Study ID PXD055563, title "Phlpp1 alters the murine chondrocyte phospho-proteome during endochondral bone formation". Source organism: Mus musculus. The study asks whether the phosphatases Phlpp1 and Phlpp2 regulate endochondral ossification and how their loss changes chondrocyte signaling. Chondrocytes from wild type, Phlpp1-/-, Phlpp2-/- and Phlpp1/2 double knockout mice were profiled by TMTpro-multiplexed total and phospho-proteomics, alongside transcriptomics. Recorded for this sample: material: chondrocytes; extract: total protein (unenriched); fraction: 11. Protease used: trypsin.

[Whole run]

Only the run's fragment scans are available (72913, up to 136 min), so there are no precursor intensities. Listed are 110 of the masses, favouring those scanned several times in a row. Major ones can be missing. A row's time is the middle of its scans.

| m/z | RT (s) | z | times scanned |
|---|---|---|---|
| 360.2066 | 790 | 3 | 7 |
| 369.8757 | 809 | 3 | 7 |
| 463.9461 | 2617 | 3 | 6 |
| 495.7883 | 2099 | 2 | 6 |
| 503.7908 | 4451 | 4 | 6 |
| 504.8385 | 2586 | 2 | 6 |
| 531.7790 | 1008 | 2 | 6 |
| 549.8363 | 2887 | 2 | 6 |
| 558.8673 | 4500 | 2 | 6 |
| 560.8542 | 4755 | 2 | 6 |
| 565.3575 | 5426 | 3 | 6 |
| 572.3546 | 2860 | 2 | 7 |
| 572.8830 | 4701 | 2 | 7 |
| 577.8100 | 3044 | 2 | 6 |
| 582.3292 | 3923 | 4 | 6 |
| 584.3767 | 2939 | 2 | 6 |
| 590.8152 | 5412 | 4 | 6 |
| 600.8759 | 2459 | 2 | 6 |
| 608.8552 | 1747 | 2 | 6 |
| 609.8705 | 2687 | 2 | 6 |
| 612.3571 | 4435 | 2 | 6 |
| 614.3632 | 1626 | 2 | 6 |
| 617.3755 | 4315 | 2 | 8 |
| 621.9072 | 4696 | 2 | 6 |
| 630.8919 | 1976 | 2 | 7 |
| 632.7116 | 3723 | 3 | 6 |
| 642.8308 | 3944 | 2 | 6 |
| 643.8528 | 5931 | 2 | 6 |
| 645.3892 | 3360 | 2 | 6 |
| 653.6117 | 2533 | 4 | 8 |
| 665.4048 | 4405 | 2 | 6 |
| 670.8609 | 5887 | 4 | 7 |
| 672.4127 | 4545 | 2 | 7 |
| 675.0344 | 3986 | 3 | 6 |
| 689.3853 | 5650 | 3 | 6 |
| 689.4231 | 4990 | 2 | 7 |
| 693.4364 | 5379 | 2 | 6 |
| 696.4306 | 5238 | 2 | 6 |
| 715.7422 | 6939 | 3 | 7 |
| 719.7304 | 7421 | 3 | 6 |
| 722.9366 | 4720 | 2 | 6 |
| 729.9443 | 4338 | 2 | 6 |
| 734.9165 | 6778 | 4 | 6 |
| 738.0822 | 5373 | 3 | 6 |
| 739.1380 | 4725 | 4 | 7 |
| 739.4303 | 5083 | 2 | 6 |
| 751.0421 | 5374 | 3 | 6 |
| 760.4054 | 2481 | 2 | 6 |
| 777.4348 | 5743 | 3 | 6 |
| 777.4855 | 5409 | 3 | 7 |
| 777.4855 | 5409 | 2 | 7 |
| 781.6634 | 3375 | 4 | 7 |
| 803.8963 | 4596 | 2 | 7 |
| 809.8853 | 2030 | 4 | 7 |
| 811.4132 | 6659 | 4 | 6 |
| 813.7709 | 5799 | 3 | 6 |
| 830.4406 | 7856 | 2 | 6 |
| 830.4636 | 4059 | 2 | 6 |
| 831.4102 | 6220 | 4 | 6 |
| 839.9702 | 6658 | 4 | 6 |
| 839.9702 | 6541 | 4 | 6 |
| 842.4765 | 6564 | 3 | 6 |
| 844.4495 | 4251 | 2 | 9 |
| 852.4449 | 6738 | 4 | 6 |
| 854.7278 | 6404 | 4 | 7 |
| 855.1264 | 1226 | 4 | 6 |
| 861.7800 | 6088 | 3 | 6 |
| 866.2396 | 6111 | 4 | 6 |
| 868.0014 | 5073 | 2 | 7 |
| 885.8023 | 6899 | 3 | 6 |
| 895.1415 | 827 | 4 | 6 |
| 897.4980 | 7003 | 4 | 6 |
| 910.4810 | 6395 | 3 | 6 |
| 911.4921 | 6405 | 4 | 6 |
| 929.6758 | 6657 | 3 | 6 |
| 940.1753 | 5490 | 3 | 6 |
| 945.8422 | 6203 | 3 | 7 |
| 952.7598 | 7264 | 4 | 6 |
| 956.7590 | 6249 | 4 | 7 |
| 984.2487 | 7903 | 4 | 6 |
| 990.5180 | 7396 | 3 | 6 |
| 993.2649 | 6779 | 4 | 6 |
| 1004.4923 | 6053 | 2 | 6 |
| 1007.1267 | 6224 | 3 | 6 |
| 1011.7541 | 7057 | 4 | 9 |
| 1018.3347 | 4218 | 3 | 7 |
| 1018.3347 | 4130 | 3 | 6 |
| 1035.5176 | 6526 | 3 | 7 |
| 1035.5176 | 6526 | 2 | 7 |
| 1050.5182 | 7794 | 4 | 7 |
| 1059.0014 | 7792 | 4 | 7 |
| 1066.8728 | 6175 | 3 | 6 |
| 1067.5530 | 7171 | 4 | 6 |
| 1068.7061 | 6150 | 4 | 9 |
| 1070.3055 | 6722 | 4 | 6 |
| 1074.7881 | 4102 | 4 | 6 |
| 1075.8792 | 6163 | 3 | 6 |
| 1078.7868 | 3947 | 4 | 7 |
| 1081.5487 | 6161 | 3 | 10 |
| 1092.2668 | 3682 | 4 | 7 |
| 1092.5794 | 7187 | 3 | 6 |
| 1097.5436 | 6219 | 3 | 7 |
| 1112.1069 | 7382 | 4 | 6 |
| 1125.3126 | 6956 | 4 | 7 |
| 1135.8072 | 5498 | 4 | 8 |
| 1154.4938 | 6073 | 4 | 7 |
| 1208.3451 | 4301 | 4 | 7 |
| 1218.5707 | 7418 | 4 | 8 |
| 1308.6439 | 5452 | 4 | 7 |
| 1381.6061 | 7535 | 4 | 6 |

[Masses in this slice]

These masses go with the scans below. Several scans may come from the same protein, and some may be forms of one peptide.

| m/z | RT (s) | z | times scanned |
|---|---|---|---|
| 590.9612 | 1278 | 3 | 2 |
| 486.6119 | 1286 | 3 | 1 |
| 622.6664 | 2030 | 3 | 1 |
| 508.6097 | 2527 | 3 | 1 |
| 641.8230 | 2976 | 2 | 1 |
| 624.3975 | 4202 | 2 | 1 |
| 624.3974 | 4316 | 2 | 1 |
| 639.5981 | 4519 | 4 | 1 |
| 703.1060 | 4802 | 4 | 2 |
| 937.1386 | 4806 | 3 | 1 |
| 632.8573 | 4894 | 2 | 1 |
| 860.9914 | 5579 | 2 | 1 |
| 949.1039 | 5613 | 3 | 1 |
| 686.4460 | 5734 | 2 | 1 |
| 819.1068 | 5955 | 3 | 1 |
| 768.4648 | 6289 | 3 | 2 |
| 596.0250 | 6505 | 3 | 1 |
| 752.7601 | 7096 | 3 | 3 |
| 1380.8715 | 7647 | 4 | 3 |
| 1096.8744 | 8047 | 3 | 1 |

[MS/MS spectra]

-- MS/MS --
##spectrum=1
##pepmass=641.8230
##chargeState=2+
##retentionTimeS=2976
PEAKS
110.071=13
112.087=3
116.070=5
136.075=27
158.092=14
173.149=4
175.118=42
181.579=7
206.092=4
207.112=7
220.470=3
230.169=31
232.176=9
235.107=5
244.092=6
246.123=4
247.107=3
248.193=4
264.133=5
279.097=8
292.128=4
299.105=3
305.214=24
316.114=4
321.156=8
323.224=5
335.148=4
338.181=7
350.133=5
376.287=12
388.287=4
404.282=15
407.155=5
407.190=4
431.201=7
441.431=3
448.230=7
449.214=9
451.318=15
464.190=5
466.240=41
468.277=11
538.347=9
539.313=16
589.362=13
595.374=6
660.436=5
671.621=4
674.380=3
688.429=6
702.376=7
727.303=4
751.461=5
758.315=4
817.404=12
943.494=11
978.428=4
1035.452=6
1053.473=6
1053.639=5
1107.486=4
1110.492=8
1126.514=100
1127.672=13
Proposed peptide: [+304.2071]-YAYDQYR - 0.99
Source protein: C1GALT1-specific chaperone 1 (C1galt1c1, Q9JMG2)
Assigned peaks:
112.087  imm R-NH3
136.075  imm Y
158.092  y1-NH3
175.118  y1
305.214  tag ion
321.156  y2-NH3
338.181  y2
350.133  internal-AYD
407.155  internal-YDQ
448.230  y3-H2O
449.214  y3-NH3
466.240  y3
468.277  b1
539.313  b2
674.380  a3
702.376  b3
727.303  y5-NH3
817.404  b4
Probable co-eluting peptide: [+304.2071]-VQGVGSK[+304.2071] (2+, m/z 641.90): y1 451.318, y2 538.347, b3 589.362, y3 595.374, b4 688.429, y5 751.461

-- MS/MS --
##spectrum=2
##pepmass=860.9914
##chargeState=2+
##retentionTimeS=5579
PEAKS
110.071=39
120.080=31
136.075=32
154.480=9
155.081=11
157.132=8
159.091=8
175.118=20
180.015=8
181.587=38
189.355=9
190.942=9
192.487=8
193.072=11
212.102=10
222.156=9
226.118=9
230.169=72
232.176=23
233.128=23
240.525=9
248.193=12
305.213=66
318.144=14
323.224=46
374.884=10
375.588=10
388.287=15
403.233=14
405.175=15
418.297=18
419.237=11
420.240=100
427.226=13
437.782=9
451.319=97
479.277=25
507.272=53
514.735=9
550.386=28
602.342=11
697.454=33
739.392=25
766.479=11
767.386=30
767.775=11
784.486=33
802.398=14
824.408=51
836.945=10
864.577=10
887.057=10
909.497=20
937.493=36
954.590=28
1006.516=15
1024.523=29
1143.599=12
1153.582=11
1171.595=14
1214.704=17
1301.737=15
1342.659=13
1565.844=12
Proposed peptide: [+304.2071]-DSPYGLSFVK[+304.2071] - 0.99
Source protein: DNA repair protein XRCC1 (Xrcc1, Q60596)
Assigned peaks:
120.080  imm F
136.075  imm Y
305.213  tag ion
318.144  internal-PYG
405.175  internal-SPYG
420.240  b1
451.319  y1
479.277  a2
507.272  b2
550.386  y2
697.454  y3
739.392  a4
766.479  y4-H2O
767.386  b4
784.486  y4
824.408  b5
909.497  a6
937.493  b6
954.590  y6
1006.516  b7-H2O
1024.523  b7
1143.599  a8
1153.582  b8-H2O
1171.595  b8
1214.704  y8
1301.737  y9

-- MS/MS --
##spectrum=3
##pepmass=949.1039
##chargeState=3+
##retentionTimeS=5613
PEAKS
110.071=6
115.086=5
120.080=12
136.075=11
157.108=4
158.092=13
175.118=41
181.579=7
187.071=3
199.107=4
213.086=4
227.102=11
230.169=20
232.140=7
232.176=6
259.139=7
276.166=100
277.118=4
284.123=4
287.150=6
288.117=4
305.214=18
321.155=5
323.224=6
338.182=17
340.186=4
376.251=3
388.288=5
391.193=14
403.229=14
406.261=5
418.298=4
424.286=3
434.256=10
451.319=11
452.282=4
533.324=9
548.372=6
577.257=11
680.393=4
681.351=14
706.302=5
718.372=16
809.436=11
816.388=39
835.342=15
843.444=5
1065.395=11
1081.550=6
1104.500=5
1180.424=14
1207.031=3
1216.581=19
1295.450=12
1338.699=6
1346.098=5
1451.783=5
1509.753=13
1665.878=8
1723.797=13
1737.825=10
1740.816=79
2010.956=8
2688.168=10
Proposed peptide: [+304.2071]-EVFEFRPELVN[+0.9840]DDDEEADDTR - 0.99
Source protein: Zinc finger CCCH domain-containing protein 15 (Zc3h15, Q3TIV5)
Assigned peaks:
120.080  imm F
157.108  y1-H2O
158.092  y1-NH3
175.118  y1
187.071  internal-AD
199.107  internal-PE-CO
227.102  internal-PE
259.139  y2-NH3
276.166  y2
277.118  internal-FE
305.214  tag ion
340.186  internal-PEL
391.193  y3
406.261  a1
434.256  b1
533.324  b2
577.257  y5
680.393  b3
706.302  y6
809.436  b4
835.342  y7
1065.395  y9
1180.424  y10
1295.450  y11
1338.699  b8
1451.783  b9
1665.878  b11
2010.956  b14

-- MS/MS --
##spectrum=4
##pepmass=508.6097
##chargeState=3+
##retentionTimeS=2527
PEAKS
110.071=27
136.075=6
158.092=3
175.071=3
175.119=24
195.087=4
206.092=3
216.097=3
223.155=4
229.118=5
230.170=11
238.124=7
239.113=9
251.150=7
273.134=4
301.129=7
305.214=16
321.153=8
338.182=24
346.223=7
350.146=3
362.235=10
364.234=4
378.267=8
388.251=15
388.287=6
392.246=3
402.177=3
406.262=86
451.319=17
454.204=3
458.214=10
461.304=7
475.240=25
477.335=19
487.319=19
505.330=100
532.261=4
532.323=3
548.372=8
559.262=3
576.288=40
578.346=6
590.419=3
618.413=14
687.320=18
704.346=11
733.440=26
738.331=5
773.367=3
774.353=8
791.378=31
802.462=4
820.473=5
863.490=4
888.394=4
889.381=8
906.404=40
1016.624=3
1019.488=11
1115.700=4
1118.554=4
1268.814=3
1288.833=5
Proposed peptide: [+304.2071]-TVIDSQTHYR - 0.99
Source protein: Transmembrane emp24 domain-containing protein 3 (Tmed3, Q78IS1)
Assigned peaks:
110.071  imm H
136.075  imm Y
158.092  y1-NH3
175.119  y1
216.097  internal-SQ
229.118  internal-ID
238.124  y3++
239.113  internal-TH
273.134  internal-HY-CO
301.129  internal-HY
305.214  tag ion
321.153  y2-NH3
338.182  y2
378.267  a1
402.177  internal-THY
406.262  b1
454.204  internal-SQTH
458.214  y3-NH3
475.240  y3
477.335  a2
487.319  b2-H2O
505.330  b2
559.262  y4-NH3
576.288  y4
590.419  a3
618.413  b3
687.320  y5-NH3
704.346  y5
733.440  b4
773.367  y6-H2O
774.353  y6-NH3
791.378  y6
802.462  b5-H2O
820.473  b5
888.394  y7-H2O
889.381  y7-NH3
906.404  y7
1019.488  y8
1118.554  y9

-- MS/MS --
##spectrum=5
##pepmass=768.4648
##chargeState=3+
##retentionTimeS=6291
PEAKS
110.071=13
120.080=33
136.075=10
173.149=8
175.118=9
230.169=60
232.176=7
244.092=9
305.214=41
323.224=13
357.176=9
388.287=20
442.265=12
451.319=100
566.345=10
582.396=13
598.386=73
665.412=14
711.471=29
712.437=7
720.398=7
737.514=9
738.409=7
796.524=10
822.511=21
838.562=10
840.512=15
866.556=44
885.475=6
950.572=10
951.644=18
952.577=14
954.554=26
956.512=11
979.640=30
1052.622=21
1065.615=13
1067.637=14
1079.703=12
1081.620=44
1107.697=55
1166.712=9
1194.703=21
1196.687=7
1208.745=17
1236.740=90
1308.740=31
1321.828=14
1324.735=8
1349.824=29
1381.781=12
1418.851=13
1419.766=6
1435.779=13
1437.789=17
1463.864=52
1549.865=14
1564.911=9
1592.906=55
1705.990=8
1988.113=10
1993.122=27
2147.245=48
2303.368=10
Proposed peptide: [+304.2071]-K[+304.2071]ELQELNELFK[+304.2071] - 0.99
Source protein: Zinc finger CCCH domain-containing protein 15 (Zc3h15, Q3TIV5)
Assigned peaks:
120.080  imm F
244.092  internal-NE
305.214  tag ion
357.176  internal-ELN
451.319  y1
598.386  y2
711.471  y3
737.514  b1
838.562  a2
840.512  y4
866.556  b2
951.644  a3
954.554  y5
979.640  b3
1067.637  y6
1079.703  a4
1107.697  b4
1196.687  y7
1208.745  a5
1236.740  b5
1321.828  a6
1324.735  y8
1349.824  b6
1463.864  b7
1564.911  a8
1592.906  b8
1705.990  b9
2303.368  precursor

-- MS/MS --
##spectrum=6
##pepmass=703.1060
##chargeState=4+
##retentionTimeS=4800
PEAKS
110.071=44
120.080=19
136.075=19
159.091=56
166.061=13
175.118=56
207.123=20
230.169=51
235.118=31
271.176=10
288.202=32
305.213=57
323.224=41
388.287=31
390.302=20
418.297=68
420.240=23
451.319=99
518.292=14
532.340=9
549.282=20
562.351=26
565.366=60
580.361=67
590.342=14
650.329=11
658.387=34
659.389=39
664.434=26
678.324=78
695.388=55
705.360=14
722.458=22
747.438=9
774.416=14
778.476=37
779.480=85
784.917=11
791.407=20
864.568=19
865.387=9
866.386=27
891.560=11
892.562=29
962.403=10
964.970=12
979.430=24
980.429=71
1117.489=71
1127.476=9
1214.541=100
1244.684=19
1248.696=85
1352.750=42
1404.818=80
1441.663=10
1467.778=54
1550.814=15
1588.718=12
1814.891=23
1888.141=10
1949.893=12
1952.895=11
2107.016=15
Proposed peptide: [+304.2071]-DEELEK[+304.2071]DTMDNWDEK[+304.2071] - 0.99
Source protein: Zinc finger CCCH domain-containing protein 15 (Zc3h15, Q3TIV5)
Assigned peaks:
159.091  imm W
305.213  tag ion
420.240  b1
451.319  y1
549.282  b2
562.351  y2-H2O
580.361  y2
650.329  a3
678.324  b3
695.388  y3
784.917  b8++
791.407  b4
964.970  b11++
1352.750  b6
1467.778  b7
1550.814  b8-H2O
1814.891  b10
Probable co-eluting peptide: [+304.2071]-IFVGGIPHNC[+57.0215]GETELR (3+, m/z 701.70): y1 175.118, y2 288.202, y4 518.292, b2 565.366, b3 664.434, b5 778.476, b6 891.560

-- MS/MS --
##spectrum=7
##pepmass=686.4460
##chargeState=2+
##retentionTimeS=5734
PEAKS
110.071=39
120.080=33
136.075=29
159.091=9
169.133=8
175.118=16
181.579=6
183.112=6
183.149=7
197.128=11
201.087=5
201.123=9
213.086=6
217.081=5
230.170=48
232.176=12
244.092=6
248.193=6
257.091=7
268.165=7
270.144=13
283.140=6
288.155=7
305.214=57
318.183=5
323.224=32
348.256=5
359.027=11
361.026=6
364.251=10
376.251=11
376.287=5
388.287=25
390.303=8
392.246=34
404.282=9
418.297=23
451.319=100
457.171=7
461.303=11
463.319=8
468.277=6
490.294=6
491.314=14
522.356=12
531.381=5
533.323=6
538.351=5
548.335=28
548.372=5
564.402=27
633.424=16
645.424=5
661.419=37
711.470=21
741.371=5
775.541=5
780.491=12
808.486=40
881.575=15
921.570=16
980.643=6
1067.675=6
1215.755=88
Proposed peptide: [+304.2071]-SVGLFIK[+304.2071] - 0.99
Source protein: C1GALT1-specific chaperone 1 (C1galt1c1, Q9JMG2)
Assigned peaks:
120.080  imm F
305.214  tag ion
364.251  a1
392.246  b1
451.319  y1
463.319  a2
491.314  b2
548.335  b3
564.402  y2
633.424  a4
661.419  b4
711.470  y3
780.491  a5
808.486  b5
881.575  y5
921.570  b6
980.643  y6

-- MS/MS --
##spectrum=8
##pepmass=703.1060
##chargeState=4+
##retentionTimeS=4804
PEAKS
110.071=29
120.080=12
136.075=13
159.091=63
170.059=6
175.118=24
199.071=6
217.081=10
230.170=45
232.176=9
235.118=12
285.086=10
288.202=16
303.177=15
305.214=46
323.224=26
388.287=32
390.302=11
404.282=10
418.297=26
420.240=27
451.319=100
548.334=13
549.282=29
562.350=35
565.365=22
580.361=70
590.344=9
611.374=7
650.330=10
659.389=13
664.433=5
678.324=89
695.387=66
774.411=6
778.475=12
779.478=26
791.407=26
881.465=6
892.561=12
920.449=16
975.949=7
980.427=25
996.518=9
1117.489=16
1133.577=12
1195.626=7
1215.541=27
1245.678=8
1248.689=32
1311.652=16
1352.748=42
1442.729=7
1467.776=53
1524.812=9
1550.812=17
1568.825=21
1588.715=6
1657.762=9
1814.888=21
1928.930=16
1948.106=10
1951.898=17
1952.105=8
Same precursor as scan 6 and at about the same time. Shared peaks include scan 6's b3, b4, b6, b7, b10, y1, y2 and y3.
Proposed peptide: [+304.2071]-DEELEK[+304.2071]DTMDNWDEK[+304.2071] - 0.99
Source protein: Zinc finger CCCH domain-containing protein 15 (Zc3h15, Q3TIV5)
Assigned peaks:
159.091  imm W
199.071  internal-DT-H2O
217.081  internal-DT
305.214  tag ion
420.240  b1
451.319  y1
548.334  internal-K[+304.2071]D
549.282  b2
562.350  y2-H2O
580.361  y2
650.330  a3
678.324  b3
695.387  y3
791.407  b4
881.465  y4
920.449  b5
1352.748  b6
1467.776  b7
1550.812  b8-H2O
1568.825  b8
1814.888  b10
1928.930  b11

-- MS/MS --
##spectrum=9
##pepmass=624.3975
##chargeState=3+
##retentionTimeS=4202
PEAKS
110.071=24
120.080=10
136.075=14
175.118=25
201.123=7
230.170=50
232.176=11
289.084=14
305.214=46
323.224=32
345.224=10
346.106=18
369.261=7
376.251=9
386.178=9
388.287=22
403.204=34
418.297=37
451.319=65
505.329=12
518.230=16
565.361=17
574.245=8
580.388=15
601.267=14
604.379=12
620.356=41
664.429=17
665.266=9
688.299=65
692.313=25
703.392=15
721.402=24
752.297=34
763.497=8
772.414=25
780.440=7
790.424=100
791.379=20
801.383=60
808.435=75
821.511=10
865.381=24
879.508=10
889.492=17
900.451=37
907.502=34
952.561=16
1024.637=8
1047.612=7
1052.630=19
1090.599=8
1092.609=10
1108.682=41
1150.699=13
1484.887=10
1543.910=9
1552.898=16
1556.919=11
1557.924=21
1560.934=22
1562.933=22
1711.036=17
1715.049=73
Proposed peptide: [+304.2071]-K[+304.2071]LEEVVNK[+304.2071] - 0.90
Source protein: Zinc finger CCCH domain-containing protein 15 (Zc3h15, Q3TIV5)
Assigned peaks:
305.214  tag ion
369.261  b1++
451.319  y1
565.361  y2
604.379  b5++
664.429  y3
763.497  y4
1108.682  b4

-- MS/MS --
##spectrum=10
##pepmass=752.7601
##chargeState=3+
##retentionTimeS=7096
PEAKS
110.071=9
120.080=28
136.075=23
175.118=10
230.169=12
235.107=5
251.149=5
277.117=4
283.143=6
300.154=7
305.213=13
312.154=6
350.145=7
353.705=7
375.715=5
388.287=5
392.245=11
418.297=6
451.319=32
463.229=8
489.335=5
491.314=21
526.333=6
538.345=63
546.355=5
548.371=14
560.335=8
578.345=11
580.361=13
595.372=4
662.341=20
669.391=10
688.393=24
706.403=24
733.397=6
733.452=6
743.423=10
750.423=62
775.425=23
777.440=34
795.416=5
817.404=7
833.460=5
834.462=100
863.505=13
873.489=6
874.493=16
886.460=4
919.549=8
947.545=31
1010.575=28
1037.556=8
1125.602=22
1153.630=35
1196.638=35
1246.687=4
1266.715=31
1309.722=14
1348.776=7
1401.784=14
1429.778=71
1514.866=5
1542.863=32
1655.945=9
Proposed peptide: [+304.2071]-SVSQAGLLADFIPDHLLR - 0.99
Source protein: Amino acid transporter heavy chain SLC3A2 (Slc3a2, P10852)
Assigned peaks:
110.071  imm H
120.080  imm F
175.118  y1
251.149  internal-HL
300.154  internal-LAD
305.213  tag ion
350.145  internal-PDH
375.715  y6++
392.245  b1
463.229  internal-IPDH
491.314  b2
538.345  y4
560.335  b3-H2O
578.345  b3
688.393  b4-H2O
706.403  b4
733.397  y6-NH3
750.423  y6
777.440  b5
834.462  b6
863.505  y7
919.549  a7
947.545  b7
1010.575  y8
1125.602  y9
1196.638  y10
1246.687  b10
1309.722  y11

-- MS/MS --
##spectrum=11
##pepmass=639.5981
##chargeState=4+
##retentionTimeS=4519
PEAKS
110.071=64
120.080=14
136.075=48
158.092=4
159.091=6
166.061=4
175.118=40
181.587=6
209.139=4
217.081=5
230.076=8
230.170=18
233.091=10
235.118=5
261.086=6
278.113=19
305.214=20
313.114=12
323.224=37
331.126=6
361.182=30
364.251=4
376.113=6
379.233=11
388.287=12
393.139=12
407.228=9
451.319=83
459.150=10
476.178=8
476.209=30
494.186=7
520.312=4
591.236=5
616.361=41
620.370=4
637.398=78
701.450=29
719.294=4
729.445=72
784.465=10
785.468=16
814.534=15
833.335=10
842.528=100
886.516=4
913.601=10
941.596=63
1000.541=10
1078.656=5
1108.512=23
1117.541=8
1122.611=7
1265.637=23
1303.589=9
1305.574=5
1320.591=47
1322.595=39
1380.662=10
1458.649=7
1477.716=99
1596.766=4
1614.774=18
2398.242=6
Proposed peptide: [+304.2071]-Q[-17.0265]LSILVHPDK[+304.2071]NQDDADR - 0.70
Source protein: DnaJ homolog subfamily C member 8 (Dnajc8, Q6NZB0), if the peptide is right
Assigned peaks:
110.071  imm H
158.092  y1-NH3
175.118  y1
235.118  internal-HP
305.214  tag ion
361.182  y3
476.209  y4
591.236  y5
616.361  b3
701.450  a4
719.294  y6
729.445  b4
814.534  a5
833.335  y7
842.528  b5
913.601  a6
941.596  b6
1078.656  b7
1265.637  y8
1380.662  y9
1477.716  y10
1596.766  y11-H2O
1614.774  y11

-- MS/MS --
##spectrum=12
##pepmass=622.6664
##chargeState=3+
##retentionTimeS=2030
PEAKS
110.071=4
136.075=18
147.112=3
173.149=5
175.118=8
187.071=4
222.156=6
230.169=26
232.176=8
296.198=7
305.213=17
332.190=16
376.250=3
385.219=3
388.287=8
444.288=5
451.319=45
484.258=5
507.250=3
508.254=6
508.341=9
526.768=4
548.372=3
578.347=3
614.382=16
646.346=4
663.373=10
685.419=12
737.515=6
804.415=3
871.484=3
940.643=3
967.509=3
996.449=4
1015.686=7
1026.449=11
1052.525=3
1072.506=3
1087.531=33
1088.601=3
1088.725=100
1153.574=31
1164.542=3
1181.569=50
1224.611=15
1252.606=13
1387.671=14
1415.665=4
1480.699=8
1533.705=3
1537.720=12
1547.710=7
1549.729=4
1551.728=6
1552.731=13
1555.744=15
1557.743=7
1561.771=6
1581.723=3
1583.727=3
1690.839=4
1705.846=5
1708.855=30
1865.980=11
Proposed peptide: [+304.2071]-RSDTGSSGEAYK[+304.2071] - 0.99
Source protein: Presenilin-associated rhomboid-like protein, mitochondrial (Parl, Q5XJY4)
Assigned peaks:
136.075  imm Y
305.213  tag ion
332.190  b3++
451.319  y1
526.768  b8++
614.382  y2
646.346  b3-NH3
663.373  b3
685.419  y3
804.415  b5-NH3
871.484  y5
1052.525  b8
1153.574  a9
1164.542  b9-NH3
1181.569  b9
1224.611  a10
1252.606  b10
1387.671  y11-H2O
1415.665  b11
1865.980  precursor

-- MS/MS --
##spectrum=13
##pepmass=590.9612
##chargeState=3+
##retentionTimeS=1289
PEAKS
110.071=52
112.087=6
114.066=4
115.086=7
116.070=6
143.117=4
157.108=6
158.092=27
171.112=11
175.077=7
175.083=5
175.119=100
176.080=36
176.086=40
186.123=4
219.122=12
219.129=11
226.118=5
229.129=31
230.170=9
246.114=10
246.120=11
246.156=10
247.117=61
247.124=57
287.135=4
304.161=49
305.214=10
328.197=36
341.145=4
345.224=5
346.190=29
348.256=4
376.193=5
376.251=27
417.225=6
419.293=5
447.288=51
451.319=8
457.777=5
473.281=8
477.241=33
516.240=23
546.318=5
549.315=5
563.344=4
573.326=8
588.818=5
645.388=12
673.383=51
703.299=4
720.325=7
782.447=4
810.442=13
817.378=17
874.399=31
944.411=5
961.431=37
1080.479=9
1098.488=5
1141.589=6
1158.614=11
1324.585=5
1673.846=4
Proposed peptide: [+304.2071]-AAPEHSGPQDTSGGR - 0.99
Source protein: RNA polymerase II subunit A C-terminal domain phosphatase (Ctdp1, Q7TSG2)
Assigned peaks:
110.071  imm H
112.087  imm R-NH3
157.108  y1-H2O
158.092  y1-NH3
175.119  y1
226.118  internal-PQ
305.214  tag ion
341.145  internal-PQD
348.256  a1
376.193  y4
376.251  b1
419.293  a2
447.288  b2
477.241  y5
645.388  a4
673.383  b4
703.299  y7-NH3
720.325  y7
782.447  a5
810.442  b5
817.378  y8
874.399  y9
944.411  y10-NH3
961.431  y10
1080.479  y11-H2O
1098.488  y11
1324.585  y13

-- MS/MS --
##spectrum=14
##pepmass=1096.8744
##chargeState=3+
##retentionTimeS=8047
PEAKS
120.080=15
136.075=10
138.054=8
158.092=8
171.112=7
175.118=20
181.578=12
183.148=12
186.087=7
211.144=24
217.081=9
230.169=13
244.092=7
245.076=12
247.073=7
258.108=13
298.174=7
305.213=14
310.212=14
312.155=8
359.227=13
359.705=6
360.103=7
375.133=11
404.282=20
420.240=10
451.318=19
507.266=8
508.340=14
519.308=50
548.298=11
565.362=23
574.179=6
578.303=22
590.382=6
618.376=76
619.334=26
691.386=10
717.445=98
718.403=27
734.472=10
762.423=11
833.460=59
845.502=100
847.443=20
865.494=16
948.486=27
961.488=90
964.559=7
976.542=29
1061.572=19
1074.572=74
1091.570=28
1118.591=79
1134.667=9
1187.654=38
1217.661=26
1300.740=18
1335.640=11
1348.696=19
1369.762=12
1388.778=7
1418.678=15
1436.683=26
Proposed peptide: [+304.2071]-VDVVQMDEDTLEFDMVGIDAAIANAFR - 0.99
Source protein: DNA-directed RNA polymerases I and III subunit RPAC1 (Polr1c, P52432)
Assigned peaks:
120.080  imm F
158.092  y1-NH3
171.112  internal-GI
175.118  y1
186.087  internal-AN
217.081  internal-DT
245.076  internal-DE
247.073  internal-MD
258.108  internal-DAA
305.213  tag ion
360.103  internal-DED
375.133  internal-QMD
404.282  b1
507.266  y4
519.308  b2
578.303  y5
590.382  a3
618.376  b3
691.386  y6
717.445  b4
762.423  y7
833.460  y8
845.502  b5
948.486  y9
976.542  b6
1061.572  y10
1091.570  b7
1118.591  y11
1217.661  y12
1335.640  b9
1348.696  y13
1418.678  b10-H2O
1436.683  b10

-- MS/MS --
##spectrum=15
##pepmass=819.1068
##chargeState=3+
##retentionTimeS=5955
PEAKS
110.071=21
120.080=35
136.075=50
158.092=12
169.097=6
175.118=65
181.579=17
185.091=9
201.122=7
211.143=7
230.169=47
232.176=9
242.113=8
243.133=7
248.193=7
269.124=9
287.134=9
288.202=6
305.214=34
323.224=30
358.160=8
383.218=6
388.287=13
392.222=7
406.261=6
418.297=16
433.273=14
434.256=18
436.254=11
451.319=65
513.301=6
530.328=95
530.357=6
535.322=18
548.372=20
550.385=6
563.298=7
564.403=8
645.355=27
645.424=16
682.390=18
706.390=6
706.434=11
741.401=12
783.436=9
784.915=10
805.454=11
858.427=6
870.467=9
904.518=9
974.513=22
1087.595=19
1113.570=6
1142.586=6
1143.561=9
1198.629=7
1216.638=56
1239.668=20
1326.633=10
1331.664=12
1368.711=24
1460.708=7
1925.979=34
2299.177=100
Proposed peptide: [+304.2071]-EEK[+304.2071]EDEISLEDLIER - 0.99
Source protein: Zinc finger CCCH domain-containing protein 15 (Zc3h15, Q3TIV5)
Assigned peaks:
158.092  y1-NH3
175.118  y1
287.134  y2-NH3
305.214  tag ion
358.160  internal-DEI
406.261  a1
434.256  b1
513.301  y4-NH3
530.328  y4
563.298  b2
645.355  y5
741.401  b7++
784.915  b8++
974.513  y8
1087.595  y9
1198.629  y10-H2O
1216.638  y10
1239.668  b5
1331.664  y11
1368.711  b6
1460.708  y12
1925.979  b11

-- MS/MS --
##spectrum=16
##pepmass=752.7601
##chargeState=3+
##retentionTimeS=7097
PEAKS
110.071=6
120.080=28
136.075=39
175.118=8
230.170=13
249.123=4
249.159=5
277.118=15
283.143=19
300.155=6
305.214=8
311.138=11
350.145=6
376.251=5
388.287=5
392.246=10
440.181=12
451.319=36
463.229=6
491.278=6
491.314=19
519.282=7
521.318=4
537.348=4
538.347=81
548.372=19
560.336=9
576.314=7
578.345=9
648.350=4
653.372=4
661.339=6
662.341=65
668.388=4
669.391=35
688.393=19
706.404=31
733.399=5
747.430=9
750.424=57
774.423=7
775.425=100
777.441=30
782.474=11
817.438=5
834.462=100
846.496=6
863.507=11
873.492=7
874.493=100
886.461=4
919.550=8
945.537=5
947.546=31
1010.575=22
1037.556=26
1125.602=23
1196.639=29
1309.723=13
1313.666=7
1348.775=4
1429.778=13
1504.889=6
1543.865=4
The same precursor as scan 10 and at about the same time. Shared peaks include scan 10's y1, y4, y6, y7, y8, y9, y10 and y11.
Proposed peptide: [+304.2071]-SVSQAGLLADFIPDHLLR - 0.99
Source protein: Amino acid transporter heavy chain SLC3A2 (Slc3a2, P10852)
Assigned peaks:
110.071  imm H
120.080  imm F
175.118  y1
300.155  internal-LAD
305.214  tag ion
350.145  internal-PDH
392.246  b1
463.229  internal-IPDH
491.314  b2
521.318  y4-NH3
538.347  y4
560.336  b3-H2O
576.314  internal-PDHLL
578.345  b3
653.372  y5
688.393  b4-H2O
706.404  b4
733.399  y6-NH3
750.424  y6
777.441  b5
817.438  b6-NH3
834.462  b6
863.507  y7
919.550  a7
947.546  b7
1010.575  y8
1125.602  y9
1196.639  y10
1309.723  y11

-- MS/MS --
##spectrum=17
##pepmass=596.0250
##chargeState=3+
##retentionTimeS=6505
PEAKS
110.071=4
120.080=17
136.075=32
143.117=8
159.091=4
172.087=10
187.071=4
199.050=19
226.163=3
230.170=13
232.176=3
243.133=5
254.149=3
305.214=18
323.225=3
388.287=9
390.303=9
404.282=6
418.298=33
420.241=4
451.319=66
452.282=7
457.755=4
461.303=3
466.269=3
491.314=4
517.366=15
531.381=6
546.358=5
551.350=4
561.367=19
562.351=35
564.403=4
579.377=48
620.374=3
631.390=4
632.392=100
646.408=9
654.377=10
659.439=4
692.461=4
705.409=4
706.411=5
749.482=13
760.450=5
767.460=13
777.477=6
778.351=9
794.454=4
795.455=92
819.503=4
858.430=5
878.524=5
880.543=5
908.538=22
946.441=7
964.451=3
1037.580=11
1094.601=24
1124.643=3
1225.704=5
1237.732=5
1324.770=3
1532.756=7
Proposed peptide: [+304.2071]-LVDYLEGIQK[+304.2071] - 0.99
Source protein: Cytochrome c oxidase assembly factor 7 (Coa7, Q921H9)
Assigned peaks:
136.075  imm Y
187.071  internal-EG
226.163  y1++
243.133  internal-LE
305.214  tag ion
390.303  a1
418.298  b1
451.319  y1
517.366  b2
561.367  y2-H2O
562.351  y2-NH3
579.377  y2
632.392  b3
692.461  y3
749.482  y4
767.460  a4
795.455  b4
878.524  y5
880.543  a5
908.538  b5
1037.580  b6
1094.601  b7

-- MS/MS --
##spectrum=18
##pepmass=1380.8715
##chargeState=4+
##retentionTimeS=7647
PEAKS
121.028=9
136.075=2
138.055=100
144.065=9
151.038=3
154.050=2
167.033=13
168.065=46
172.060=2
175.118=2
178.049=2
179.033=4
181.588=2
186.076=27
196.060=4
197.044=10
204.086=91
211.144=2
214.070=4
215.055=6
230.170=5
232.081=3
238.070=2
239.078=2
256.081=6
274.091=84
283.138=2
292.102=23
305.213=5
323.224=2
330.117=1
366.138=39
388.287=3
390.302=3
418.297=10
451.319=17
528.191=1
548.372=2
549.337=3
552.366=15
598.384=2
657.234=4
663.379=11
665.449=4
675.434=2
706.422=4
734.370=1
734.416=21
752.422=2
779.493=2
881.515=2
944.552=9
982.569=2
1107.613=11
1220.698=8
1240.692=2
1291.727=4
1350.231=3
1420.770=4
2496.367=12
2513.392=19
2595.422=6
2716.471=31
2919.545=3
Proposed peptide: [+304.2071]-LMNAPLYLAEWQNITK[+304.2071], glycosylated (about 3007 Da of glycan, composition uncertain) - 0.90
Source protein: Amino acid transporter heavy chain SLC3A2 (Slc3a2, P10852)
Assigned peaks:
136.075  imm Y
138.055  ox HexNAc fragment
144.065  ox HexNAc fragment
168.065  ox HexNAc-2H2O
186.076  ox HexNAc-H2O
204.086  ox HexNAc
211.144  internal-PL
274.091  ox NeuAc-H2O
283.138  internal-NAP
292.102  ox NeuAc
305.213  tag ion
366.138  ox HexHexNAc
390.302  a1
418.297  b1
451.319  y1
528.191  ox Hex2HexNAc
549.337  b2
552.366  y2
657.234  ox HexHexNAcNeuAc
663.379  b3
665.449  y3
706.422  a4
734.416  b4
779.493  y4
944.552  b6
1107.613  b7
1220.698  b8
1291.727  b9
1420.770  b10
2513.392  Y0
2716.471  Y1
2919.545  Y2

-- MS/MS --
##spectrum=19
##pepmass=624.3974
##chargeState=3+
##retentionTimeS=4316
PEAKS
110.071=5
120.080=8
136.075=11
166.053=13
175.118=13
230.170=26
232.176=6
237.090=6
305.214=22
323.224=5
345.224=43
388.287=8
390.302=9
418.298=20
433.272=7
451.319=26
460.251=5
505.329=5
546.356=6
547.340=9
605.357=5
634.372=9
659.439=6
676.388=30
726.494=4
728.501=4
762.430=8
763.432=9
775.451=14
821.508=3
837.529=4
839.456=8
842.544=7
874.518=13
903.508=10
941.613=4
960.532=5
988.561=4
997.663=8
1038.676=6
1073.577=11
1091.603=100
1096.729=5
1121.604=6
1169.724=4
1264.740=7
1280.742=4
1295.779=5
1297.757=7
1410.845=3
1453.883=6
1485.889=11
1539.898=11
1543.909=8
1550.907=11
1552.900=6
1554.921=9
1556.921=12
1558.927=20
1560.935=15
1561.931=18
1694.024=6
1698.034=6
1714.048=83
Proposed peptide: [+304.2071]-LEEVVNK[+304.2071]K[+304.2071] - 0.99
Source protein: Zinc finger CCCH domain-containing protein 15 (Zc3h15, Q3TIV5)
Assigned peaks:
305.214  tag ion
390.302  a1
418.298  b1
451.319  y1
547.340  b2
676.388  b3
775.451  b4
874.518  b5
988.561  b6
997.663  y3
1096.729  y4
1453.883  y7

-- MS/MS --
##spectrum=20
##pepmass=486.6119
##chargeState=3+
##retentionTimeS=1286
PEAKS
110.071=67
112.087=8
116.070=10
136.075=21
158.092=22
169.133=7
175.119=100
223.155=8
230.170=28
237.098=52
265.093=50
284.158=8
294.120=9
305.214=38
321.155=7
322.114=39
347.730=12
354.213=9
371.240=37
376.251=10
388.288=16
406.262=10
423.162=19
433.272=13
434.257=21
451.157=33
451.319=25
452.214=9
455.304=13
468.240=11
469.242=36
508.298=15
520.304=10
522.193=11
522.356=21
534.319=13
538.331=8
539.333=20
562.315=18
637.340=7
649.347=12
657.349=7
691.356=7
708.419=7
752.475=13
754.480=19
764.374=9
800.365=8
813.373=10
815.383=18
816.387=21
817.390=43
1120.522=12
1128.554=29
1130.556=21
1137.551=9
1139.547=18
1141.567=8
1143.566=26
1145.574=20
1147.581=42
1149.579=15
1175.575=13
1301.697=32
Proposed peptide: [+304.2071]-QSEDSK[+304.2071]R - 0.45
Source protein: Ubiquitin-protein ligase E3C (Ube3c, Q80U95), if the peptide is right
Assigned peaks:
112.087  imm R-NH3
158.092  y1-NH3
175.119  y1
305.214  tag ion
347.730  y3++
433.272  b1
520.304  b2
649.347  b3
764.374  b4
Probable co-eluting peptide: [+304.2071]-EQEEEHPVR (3+, m/z 486.25): y3 371.240, y4 508.298, b2 562.315, y5 637.340, b3 691.356

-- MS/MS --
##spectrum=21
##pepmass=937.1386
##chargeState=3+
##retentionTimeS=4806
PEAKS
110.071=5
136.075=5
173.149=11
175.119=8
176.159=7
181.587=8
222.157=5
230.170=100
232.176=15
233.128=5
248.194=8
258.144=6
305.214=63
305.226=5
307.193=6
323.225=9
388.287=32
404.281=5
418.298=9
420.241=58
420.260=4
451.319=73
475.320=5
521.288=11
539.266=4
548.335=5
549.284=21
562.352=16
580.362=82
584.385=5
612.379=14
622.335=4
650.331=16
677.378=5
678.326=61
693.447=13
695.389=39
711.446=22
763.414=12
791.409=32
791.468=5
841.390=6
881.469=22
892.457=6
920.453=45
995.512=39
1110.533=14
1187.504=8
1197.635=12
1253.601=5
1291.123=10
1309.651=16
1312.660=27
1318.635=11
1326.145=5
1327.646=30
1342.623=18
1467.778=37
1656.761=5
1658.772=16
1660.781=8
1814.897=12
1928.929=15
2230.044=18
The same neutral mass as scan 6, in a different charge state and at about the same time. Recurring here: scan 6's b2, b3, b4, b7, b10, y1, y2 and y3.
Proposed peptide: [+304.2071]-DEELEK[+304.2071]DTMDNWDEK[+304.2071] - 0.99
Source protein: Zinc finger CCCH domain-containing protein 15 (Zc3h15, Q3TIV5)
Assigned peaks:
305.214  tag ion
420.241  b1
451.319  y1
521.288  a2
548.335  internal-K[+304.2071]D
549.284  b2
562.352  y2-H2O
580.362  y2
650.331  a3
677.378  y3-H2O
678.326  b3
695.389  y3
763.414  a4
791.409  b4
881.469  y4
892.457  a5
920.453  b5
995.512  y5
1110.533  y6
1342.623  y8
1467.778  b7
1814.897  b10
1928.929  b11
2230.044  b13

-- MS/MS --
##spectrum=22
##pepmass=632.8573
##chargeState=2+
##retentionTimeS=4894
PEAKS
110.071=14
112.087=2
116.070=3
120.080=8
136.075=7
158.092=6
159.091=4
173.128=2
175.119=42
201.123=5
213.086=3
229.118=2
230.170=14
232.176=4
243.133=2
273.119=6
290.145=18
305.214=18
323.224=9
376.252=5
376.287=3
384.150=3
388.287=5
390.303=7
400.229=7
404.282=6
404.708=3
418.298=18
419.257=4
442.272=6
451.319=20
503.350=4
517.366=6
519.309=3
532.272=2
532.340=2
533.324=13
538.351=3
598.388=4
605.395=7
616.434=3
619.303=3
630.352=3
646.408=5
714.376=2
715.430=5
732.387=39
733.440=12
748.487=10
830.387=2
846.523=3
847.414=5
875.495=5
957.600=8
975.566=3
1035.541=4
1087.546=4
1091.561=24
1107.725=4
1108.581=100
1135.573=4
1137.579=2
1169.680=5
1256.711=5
Proposed peptide: [+304.2071]-LDLSLEDR - 0.99
Source protein: DNA repair protein XRCC1 (Xrcc1, Q60596)
Assigned peaks:
112.087  imm R-NH3
158.092  y1-NH3
175.119  y1
273.119  y2-NH3
290.145  y2
305.214  tag ion
390.303  a1
418.298  b1
532.272  y4
533.324  b2
619.303  y5
646.408  b3
714.376  y6-H2O
715.430  b4-H2O
732.387  y6
733.440  b4
830.387  y7-NH3
846.523  b5
847.414  y7
975.566  b6

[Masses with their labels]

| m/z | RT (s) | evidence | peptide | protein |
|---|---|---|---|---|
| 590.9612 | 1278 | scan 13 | [+304.2071]-AAPEHSGPQDTSGGR | Ctdp1 |
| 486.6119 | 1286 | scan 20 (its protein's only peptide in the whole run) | [+304.2071]-QSEDSK[+304.2071]R (only a guess) | Ube3c, if the peptide is right (rests on one peptide) |
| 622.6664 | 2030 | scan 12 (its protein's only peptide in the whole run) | [+304.2071]-RSDTGSSGEAYK[+304.2071] | Parl (rests on one peptide) |
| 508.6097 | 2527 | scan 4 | [+304.2071]-TVIDSQTHYR | Tmed3 |
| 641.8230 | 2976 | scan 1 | [+304.2071]-YAYDQYR | C1galt1c1 |
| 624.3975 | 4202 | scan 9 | [+304.2071]-K[+304.2071]LEEVVNK[+304.2071] | Zc3h15 |
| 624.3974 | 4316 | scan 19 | [+304.2071]-LEEVVNK[+304.2071]K[+304.2071] | Zc3h15 |
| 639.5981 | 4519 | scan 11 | [+304.2071]-Q[-17.0265]LSILVHPDK[+304.2071]NQDDADR (uncertain) | Dnajc8, if the peptide is right |
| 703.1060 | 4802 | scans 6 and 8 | [+304.2071]-DEELEK[+304.2071]DTMDNWDEK[+304.2071] | Zc3h15 |
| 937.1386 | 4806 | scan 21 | [+304.2071]-DEELEK[+304.2071]DTMDNWDEK[+304.2071] | Zc3h15 |
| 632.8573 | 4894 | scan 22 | [+304.2071]-LDLSLEDR | Xrcc1 |
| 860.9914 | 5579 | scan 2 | [+304.2071]-DSPYGLSFVK[+304.2071] | Xrcc1 |
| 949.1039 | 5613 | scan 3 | [+304.2071]-EVFEFRPELVN[+0.9840]DDDEEADDTR | Zc3h15 |
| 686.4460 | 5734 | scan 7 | [+304.2071]-SVGLFIK[+304.2071] | C1galt1c1 |
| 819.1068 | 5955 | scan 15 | [+304.2071]-EEK[+304.2071]EDEISLEDLIER | Zc3h15 |
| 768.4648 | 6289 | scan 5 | [+304.2071]-K[+304.2071]ELQELNELFK[+304.2071] | Zc3h15 |
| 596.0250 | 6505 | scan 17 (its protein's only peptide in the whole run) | [+304.2071]-LVDYLEGIQK[+304.2071] | Coa7 (rests on one peptide) |
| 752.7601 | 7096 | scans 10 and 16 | [+304.2071]-SVSQAGLLADFIPDHLLR | Slc3a2 |
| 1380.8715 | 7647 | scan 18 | [+304.2071]-LMNAPLYLAEWQNITK[+304.2071] with an N-glycan of about 3007 Da, composition not settled | Slc3a2 |
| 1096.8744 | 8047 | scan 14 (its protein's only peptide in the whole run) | [+304.2071]-VDVVQMDEDTLEFDMVGIDAAIANAFR | Polr1c (rests on one peptide) |

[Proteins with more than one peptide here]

- Scans 1 and 7: 2 peptides of C1GALT1-specific chaperone 1 (C1galt1c1, Q9JMG2). These scans cover residues 126-132 and 248-254 of its 316 residues.
- Scans 2 and 22: 2 peptides of DNA repair protein XRCC1 (Xrcc1, Q60596). These scans cover residues 141-150 and 250-257 of its 631 residues.
- Scans 3, 5, 6, 8, 9, 15, 19 and 21: 6 peptides of Zinc finger CCCH domain-containing protein 15 (Zc3h15, Q3TIV5). These scans cover residues 76-86, 142-165, 224-238 and 293-313 of its 426 residues.
- Scans 10, 16 and 18: 2 peptides of Amino acid transporter heavy chain SLC3A2 (Slc3a2, P10852). These scans cover residues 247-262 and 328-345 of its 526 residues.